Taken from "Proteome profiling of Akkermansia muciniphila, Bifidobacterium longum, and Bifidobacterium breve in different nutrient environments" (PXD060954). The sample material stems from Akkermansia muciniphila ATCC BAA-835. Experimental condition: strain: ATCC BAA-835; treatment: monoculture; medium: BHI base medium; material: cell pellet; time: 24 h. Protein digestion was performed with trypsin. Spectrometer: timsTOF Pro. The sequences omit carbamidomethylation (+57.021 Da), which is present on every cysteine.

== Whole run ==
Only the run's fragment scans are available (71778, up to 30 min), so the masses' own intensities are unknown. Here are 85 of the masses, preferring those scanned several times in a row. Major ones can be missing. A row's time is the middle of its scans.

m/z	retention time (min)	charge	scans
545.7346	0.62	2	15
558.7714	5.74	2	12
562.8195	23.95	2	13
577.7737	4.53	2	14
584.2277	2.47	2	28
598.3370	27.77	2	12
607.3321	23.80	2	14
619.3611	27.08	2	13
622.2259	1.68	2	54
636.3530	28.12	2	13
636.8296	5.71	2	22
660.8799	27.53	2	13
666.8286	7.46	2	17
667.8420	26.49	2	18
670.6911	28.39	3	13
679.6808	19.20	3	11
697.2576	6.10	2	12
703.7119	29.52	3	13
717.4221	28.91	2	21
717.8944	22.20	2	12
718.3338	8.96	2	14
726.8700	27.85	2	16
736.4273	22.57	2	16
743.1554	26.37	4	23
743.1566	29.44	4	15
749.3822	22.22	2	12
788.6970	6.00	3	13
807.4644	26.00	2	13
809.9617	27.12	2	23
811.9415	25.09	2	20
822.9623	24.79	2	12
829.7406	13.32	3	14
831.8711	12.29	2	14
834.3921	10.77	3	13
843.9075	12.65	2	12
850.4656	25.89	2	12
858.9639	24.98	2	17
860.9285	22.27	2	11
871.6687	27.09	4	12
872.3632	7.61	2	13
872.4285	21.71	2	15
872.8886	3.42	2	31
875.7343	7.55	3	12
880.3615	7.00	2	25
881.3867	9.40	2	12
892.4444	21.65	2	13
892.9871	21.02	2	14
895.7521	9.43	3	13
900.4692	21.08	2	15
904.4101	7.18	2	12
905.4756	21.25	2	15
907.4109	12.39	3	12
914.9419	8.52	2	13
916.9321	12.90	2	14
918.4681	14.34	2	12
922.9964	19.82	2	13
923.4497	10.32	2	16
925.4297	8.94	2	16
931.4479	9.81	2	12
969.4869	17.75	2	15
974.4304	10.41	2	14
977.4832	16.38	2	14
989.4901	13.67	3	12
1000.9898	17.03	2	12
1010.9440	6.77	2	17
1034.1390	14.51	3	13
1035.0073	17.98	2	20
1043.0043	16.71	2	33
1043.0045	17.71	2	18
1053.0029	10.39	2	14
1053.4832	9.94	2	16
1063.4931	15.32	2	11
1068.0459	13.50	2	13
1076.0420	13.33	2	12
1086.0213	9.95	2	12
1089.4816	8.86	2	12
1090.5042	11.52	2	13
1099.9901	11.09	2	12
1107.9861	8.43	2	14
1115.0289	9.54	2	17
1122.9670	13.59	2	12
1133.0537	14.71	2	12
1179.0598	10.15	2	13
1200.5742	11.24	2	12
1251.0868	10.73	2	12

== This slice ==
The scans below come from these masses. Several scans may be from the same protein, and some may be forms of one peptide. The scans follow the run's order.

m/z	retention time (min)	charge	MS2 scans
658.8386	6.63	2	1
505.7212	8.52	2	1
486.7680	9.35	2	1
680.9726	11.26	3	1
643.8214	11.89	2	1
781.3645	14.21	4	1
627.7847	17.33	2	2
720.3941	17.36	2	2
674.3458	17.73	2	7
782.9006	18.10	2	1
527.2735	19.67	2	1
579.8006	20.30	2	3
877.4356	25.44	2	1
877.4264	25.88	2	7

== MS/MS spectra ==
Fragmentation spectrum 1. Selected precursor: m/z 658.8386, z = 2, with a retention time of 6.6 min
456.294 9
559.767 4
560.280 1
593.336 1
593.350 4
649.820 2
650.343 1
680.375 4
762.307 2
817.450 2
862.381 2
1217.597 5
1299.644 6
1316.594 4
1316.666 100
Top hit: VVEGDHSHPIAR [99%]
Peak identities: 456.29 y4, 559.77 y10(2+), 593.35 y5, 680.38 y6, 817.45 y7, 1217.60 y11, 1316.67 prec

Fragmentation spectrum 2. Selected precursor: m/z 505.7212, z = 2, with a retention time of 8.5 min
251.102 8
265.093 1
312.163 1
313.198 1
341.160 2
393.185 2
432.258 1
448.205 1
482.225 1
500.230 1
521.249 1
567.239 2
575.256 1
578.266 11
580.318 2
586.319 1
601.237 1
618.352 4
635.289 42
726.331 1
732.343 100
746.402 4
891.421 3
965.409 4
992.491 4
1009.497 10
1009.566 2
Top hit: DYPGGQMSR [99%]
Peak identities: 251.10 a2, 393.19 y3, 448.21 y8(2+), 521.25 y4, 578.27 y5, 635.29 y6, 732.34 y7

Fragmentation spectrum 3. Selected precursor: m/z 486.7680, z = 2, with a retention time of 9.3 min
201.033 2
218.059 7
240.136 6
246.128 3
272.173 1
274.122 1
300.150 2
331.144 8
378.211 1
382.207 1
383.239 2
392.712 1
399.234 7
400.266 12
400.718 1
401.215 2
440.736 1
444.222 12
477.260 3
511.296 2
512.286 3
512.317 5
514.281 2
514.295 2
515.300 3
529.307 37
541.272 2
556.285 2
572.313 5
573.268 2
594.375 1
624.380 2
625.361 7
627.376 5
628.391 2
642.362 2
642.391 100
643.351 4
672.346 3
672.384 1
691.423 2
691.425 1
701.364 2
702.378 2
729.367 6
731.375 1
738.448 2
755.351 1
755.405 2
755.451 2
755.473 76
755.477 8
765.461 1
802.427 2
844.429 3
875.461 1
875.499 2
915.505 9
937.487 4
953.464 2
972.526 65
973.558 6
Top hit: GCILERPK [99%]
Peak identities: 218.06 b2, 246.13 int(CI-CO), 274.12 int(CI), 331.14 b3, 383.24 y3-NH3, 399.23 int(LER), 400.27 y3, 444.22 b4, 511.30 y4-H2O, 512.29 y4-NH3, 512.32 int(ILER), 529.31 y4, 573.27 b5, 624.38 y5-H2O, 625.36 y5-NH3, 642.39 y5, 729.37 b6, 738.45 y6-NH3, 755.48 y6, 915.51 y7, 972.53 prec

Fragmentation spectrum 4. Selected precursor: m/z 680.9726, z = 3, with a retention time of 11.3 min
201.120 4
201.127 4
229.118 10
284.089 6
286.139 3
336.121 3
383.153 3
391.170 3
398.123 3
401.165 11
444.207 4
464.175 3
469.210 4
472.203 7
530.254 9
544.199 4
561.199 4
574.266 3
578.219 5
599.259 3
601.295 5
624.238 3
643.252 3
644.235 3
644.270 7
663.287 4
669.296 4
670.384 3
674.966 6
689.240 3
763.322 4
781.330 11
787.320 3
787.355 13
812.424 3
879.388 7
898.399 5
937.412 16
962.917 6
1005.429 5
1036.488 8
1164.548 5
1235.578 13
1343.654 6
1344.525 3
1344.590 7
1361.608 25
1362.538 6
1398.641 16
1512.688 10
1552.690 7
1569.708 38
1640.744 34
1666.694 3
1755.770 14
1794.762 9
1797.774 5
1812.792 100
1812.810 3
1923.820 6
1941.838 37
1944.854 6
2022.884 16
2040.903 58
Top hit: VEGDAGNYAQVGVHCYSSK [99%]
Peak identities: 201.12 a2, 229.12 b2, 286.14 b3, 383.15 b4-H2O, 391.17 y6(2+), 401.17 b4, 444.21 a5, 469.21 y8(2+), 472.20 b5, 574.27 y10-NH3(2+), 644.27 y5, 674.97 prec-H2O(3+), 763.32 y6-H2O, 781.33 y6, 937.41 y8, 962.92 y18-NH3(2+), 1005.43 b10, 1036.49 y9, 1164.55 y10, 1235.58 y11, 1398.64 y12, 1512.69 y13, 1552.69 y14-NH3, 1569.71 y14, 1640.74 y15, 1755.77 y16, 1794.76 y17-H2O, 1812.79 y17, 1923.82 y18-H2O, 1941.84 y18, 2040.90 prec

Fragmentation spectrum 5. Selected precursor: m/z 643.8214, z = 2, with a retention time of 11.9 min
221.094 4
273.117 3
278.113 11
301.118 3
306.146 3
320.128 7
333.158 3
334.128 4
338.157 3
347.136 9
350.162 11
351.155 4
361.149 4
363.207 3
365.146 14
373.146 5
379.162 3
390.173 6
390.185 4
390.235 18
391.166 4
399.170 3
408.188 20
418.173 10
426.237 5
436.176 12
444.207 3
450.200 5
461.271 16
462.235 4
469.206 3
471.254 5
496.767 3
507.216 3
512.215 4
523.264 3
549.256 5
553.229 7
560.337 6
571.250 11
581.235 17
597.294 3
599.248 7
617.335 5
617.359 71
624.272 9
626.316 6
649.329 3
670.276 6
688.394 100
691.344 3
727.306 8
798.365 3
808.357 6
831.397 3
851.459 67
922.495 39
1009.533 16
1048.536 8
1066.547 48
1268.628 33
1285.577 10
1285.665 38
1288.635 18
Top hit: GYGSAYAGVATAAK [99%]
Peak identities: 221.09 b2, 278.11 b3, 306.15 int(AYA), 347.14 b4-H2O, 365.15 b4, 379.16 int(YGSA), 390.24 y4, 408.19 a5, 418.17 b5-H2O, 426.24 y9(2+), 436.18 b5, 461.27 y5, 560.34 y6, 571.25 a6, 581.24 b6-H2O, 599.25 b6, 617.36 y7, 670.28 b7, 688.39 y8, 727.31 b8, 808.36 b9-H2O, 851.46 y9, 922.50 y10, 1009.53 y11, 1048.54 y12-H2O, 1066.55 y12

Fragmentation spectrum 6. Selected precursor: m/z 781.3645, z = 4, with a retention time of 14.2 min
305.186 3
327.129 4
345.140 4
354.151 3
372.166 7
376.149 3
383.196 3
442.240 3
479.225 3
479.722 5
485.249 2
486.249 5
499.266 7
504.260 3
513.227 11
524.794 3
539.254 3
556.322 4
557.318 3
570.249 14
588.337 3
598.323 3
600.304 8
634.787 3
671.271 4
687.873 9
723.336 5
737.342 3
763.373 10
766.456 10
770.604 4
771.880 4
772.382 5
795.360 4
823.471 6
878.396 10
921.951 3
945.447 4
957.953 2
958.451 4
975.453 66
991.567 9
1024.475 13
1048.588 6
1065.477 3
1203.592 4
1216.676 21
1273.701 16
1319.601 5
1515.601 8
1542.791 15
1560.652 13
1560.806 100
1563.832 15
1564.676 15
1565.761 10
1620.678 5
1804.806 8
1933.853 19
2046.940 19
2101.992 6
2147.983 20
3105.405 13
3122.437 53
Top hit: AYHIYSSEENSTTHIAELTPDYTGHTGK [90%]
Peak identities: 354.15 b3-H2O, 372.17 b3, 376.15 int(PDY), 442.24 y4, 479.23 y9-H2O(2+), 479.72 y9-NH3(2+), 485.25 b4, 499.27 y5, 600.30 y6, 763.37 y7, 878.40 y8, 975.45 y9, 1319.60 y24(2+), 1620.68 b14, 1804.81 b16, 1933.85 b17, 2046.94 b18, 2147.98 b19, 3122.44 prec

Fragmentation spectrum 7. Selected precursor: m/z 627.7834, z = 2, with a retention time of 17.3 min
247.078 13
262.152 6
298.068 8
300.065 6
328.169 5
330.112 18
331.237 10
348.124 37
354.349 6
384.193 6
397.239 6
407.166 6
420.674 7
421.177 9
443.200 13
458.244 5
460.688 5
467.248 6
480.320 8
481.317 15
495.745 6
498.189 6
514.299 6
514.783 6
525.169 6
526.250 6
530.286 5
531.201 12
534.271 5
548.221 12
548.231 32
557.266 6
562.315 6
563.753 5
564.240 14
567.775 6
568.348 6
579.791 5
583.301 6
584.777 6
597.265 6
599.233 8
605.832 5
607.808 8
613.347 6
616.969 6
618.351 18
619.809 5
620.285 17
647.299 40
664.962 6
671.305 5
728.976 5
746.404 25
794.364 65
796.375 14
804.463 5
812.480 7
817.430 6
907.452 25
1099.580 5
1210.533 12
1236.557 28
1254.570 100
Top hit: DMTIFVDDNGK [99%]
Peak identities: 247.08 b2, 330.11 b3-H2O, 348.12 b3, 443.20 b4-H2O, 495.75 y9-H2O(2+), 531.20 y5-NH3, 548.23 y5, 647.30 y6, 794.36 y7, 907.45 y8, 1254.57 prec

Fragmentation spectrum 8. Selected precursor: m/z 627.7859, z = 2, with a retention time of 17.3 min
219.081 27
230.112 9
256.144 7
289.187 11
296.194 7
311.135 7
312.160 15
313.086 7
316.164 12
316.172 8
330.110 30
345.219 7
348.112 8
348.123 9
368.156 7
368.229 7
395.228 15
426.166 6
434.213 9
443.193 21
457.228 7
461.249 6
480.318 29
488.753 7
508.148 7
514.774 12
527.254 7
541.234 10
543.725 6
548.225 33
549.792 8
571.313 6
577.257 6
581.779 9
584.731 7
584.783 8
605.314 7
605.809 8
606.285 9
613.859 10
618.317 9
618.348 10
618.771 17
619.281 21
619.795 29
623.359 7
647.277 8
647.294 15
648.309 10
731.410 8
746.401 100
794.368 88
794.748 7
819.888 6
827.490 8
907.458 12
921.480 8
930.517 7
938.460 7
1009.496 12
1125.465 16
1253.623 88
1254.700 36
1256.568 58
The same precursor as scan 7 and at about the same time. Shared peaks include that scan's b3, y5, y6, y7 and y8.
Top hit: DMTIFVDDNGK [90%]
Peak identities: 219.08 a2, 330.11 b3-H2O, 348.12 b3, 443.19 b4-H2O, 548.23 y5, 618.77 prec-H2O(2+), 619.28 prec-NH3(2+), 647.29 y6, 794.37 y7, 907.46 y8

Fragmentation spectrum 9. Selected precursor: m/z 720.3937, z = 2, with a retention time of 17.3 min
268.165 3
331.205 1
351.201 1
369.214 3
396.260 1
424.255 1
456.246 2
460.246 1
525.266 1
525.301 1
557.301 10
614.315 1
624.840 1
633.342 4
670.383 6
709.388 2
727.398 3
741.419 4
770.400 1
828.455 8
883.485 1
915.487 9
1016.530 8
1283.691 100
Top hit: GVPGLTSSALPEGVR [99%]
Peak identities: 268.17 int(PGL), 331.21 y3, 369.21 int(PGLT), 396.26 a5, 424.26 b5, 456.25 int(PGLTS), 460.25 y4, 525.30 b6, 557.30 y5, 633.34 y13-H2O(2+), 670.38 y6, 741.42 y7, 770.40 b9, 828.46 y8, 883.49 b10, 915.49 y9, 1016.53 y10, 1283.69 y13

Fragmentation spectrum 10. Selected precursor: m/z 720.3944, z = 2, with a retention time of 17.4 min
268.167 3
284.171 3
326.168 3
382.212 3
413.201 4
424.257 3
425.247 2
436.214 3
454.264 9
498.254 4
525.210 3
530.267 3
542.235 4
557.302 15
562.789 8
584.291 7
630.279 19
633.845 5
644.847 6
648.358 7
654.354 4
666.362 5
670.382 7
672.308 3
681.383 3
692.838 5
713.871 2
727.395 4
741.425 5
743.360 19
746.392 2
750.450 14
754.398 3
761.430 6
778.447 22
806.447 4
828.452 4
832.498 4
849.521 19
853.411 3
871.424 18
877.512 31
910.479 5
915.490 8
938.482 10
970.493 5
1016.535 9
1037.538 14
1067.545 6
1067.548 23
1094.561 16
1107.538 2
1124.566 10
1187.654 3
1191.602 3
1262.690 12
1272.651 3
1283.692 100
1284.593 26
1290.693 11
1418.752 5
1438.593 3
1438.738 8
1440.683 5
The same precursor as scan 9 and at about the same time. Recurring here: scan 9's b5, y5, y6, y7, y8, y9, y10 and y13.
Top hit: GVPGLTSSALPEGVR [99%]
Peak identities: 268.17 int(PGL), 424.26 b5, 557.30 y5, 633.85 y13-NH3(2+), 670.38 y6, 741.43 y7, 828.45 y8, 915.49 y9, 1016.54 y10, 1283.69 y13

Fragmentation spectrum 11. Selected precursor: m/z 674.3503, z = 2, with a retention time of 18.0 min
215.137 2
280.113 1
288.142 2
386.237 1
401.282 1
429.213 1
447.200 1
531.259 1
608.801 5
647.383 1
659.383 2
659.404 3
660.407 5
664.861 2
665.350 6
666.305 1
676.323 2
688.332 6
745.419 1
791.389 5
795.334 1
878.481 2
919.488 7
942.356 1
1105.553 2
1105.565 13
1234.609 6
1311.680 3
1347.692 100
Top hit: LEWKDEWTLK [90%]
Peak identities: 215.14 a2, 429.21 b3, 608.80 y9-H2O(2+), 665.35 prec-H2O(2+), 791.39 y6, 919.49 y7, 1105.57 y8, 1234.61 y9, 1347.69 prec

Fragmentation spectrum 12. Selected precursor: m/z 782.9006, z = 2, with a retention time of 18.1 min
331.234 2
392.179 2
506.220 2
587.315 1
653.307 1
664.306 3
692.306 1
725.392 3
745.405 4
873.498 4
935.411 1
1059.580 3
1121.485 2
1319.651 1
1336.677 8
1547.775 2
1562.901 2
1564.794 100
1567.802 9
Top hit: DLYNWKDEGIALK [99%]
Peak identities: 331.23 y3, 392.18 b3, 506.22 b4, 587.32 y10(2+), 653.31 b11(2+), 664.31 a5, 692.31 b5, 725.39 y12(2+), 745.41 y7, 873.50 y8, 935.41 b7, 1059.58 y9, 1121.49 b9, 1319.65 y11-NH3, 1336.68 y11, 1564.79 prec

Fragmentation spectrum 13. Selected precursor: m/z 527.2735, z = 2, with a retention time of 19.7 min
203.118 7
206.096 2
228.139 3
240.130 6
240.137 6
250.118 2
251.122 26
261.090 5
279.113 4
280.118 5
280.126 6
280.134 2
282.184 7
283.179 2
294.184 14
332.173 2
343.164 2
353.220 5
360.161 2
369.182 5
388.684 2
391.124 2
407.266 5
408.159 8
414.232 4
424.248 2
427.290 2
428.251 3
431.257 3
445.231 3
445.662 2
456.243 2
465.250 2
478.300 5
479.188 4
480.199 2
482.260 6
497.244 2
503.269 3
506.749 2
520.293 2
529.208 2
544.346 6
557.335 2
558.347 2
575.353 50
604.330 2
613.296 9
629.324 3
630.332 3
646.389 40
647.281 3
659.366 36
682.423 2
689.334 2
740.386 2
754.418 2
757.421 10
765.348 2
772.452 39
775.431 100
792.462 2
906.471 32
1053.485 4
Top hit: FMEAPAIFK [99%]
Peak identities: 251.12 a2, 261.09 int(ME), 279.11 b2, 294.18 y2, 407.27 y3, 408.16 b3, 445.23 y8-NH3(2+), 478.30 y4, 479.19 b4, 575.35 y5, 646.39 y6, 647.28 b6, 757.42 y7-H2O, 775.43 y7, 906.47 y8

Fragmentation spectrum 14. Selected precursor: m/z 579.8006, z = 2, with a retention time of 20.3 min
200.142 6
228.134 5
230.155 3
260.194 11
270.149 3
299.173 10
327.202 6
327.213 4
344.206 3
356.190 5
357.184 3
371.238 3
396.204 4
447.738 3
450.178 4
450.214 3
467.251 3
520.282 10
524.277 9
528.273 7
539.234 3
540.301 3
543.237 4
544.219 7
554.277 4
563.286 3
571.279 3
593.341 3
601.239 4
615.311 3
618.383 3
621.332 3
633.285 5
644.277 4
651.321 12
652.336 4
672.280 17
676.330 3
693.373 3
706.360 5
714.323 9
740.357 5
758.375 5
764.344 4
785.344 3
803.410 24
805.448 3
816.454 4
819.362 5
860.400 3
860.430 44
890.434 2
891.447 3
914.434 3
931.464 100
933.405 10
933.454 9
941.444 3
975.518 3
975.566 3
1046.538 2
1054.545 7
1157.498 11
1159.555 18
Top hit: NIAGPWMELK [99%]
Peak identities: 200.14 a2, 228.13 b2, 260.19 y2, 299.17 b3, 356.19 b4, 520.28 y4, 544.22 int(PWME), 571.28 prec-NH3(2+), 706.36 y5, 803.41 y6, 860.43 y7, 914.43 y8-NH3, 931.46 y8

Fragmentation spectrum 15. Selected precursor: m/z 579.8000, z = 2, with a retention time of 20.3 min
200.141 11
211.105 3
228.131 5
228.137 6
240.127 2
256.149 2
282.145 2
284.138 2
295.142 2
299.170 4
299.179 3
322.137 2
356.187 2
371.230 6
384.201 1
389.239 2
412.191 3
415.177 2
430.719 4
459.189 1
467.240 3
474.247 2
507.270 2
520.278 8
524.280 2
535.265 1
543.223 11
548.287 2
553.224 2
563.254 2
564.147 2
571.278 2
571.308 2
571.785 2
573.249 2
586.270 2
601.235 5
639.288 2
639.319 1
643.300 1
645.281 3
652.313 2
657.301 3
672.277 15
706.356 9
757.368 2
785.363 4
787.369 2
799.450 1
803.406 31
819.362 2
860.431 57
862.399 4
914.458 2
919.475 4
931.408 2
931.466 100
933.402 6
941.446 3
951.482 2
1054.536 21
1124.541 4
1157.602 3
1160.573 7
Same precursor as scan 14 and at about the same time. The peaks in common include scan 14's b2, b3, b4, y4, y5, y6, y7 and y8.
Top hit: NIAGPWMELK [99%]
Peak identities: 200.14 a2, 211.11 b2-NH3, 228.14 b2, 282.15 b3-NH3, 284.14 int(PW), 299.17 b3, 356.19 b4, 371.23 y3-H2O, 389.24 y3, 415.18 int(PWM), 430.72 y7(2+), 520.28 y4, 639.32 b6, 657.30 int(PWMEL), 706.36 y5, 803.41 y6, 860.43 y7, 931.47 y8

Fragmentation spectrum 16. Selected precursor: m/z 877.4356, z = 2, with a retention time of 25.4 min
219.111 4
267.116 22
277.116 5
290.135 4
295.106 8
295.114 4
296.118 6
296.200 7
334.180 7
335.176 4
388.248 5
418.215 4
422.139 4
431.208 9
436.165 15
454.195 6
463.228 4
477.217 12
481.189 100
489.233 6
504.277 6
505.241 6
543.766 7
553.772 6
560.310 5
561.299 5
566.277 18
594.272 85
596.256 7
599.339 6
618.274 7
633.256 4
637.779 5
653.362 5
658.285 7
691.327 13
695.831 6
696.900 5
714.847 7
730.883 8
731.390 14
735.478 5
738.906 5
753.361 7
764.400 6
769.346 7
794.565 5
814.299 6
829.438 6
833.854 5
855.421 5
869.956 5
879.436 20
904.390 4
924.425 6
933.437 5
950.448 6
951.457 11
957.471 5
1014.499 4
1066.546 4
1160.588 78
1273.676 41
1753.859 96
Top hit: YMWLPIQFDGDQIK [90%]
Peak identities: 267.12 a2, 295.11 b2, 431.21 int(MWL), 481.19 b3, 560.31 y5, 566.28 a4, 594.27 b4, 691.33 b5, 933.44 y8-NH3, 950.45 y8, 1160.59 y10, 1273.68 y11, 1753.86 prec

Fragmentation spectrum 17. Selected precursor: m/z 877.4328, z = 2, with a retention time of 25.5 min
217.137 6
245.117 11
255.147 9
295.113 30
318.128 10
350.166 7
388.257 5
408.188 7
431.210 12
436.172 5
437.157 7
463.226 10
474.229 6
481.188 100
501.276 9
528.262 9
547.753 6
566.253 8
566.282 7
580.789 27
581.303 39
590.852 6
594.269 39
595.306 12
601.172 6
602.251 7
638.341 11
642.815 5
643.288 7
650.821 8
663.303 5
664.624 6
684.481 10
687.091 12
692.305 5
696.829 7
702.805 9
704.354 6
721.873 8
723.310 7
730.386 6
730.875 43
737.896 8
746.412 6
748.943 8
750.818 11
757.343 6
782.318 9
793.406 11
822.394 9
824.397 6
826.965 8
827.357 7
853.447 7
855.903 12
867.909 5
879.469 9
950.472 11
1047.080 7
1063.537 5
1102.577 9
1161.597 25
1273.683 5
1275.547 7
The same precursor as scan 16 and at about the same time. Shared peaks include that scan's b2, b3, b4 and y11.
Top hit: YMWLPIQFDGDQIK [99%]
Peak identities: 295.11 b2, 388.26 y3, 431.21 int(MWL), 481.19 b3, 528.26 int(MWLP), 566.28 a4, 594.27 b4, 721.87 y12-NH3(2+), 730.39 y12(2+), 822.39 y7, 950.47 y8, 1063.54 y9, 1273.68 y11

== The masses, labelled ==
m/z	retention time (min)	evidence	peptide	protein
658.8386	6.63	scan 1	VVEGDHSHPIAR	Beta-glucanase (B2UPZ9)
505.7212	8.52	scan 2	DYPGGQMSR	a variant or close relative of Beta-glucanase (B2UPZ9)
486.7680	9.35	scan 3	GCILERPK	Beta-glucanase (B2UPZ9)
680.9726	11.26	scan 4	VEGDAGNYAQVGVHCYSSK	Beta-glucanase (B2UPZ9)
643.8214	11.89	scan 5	GYGSAYAGVATAAK	Beta-glucanase (B2UPZ9)
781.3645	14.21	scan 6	AYHIYSSEENSTTHIAELTPDYTGHTGK	Beta-glucanase (B2UPZ9)
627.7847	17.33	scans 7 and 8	DMTIFVDDNGK	a variant or close relative of Beta-glucanase (B2UPZ9)
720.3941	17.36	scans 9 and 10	GVPGLTSSALPEGVR	Beta-glucanase (B2UPZ9)
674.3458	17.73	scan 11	LEWKDEWTLK	Beta-glucanase (B2UPZ9)
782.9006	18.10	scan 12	DLYNWKDEGIALK	Beta-glucanase (B2UPZ9)
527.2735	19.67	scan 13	FMEAPAIFK	Beta-glucanase (B2UPZ9)
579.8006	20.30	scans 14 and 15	NIAGPWMELK	Beta-glucanase (B2UPZ9)
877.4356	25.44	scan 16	YMWLPIQFDGDQIK	Beta-glucanase (B2UPZ9)
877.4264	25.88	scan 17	YMWLPIQFDGDQIK	Beta-glucanase (B2UPZ9)

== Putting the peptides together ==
- Scans 1, 2, 3, 4, 5, 6, 7, 8, 9, 10, 11, 12, 13, 14, 15, 16 and 17: 13 peptides of Beta-glucanase (Amuc_0697, B2UPZ9) or of its close relatives.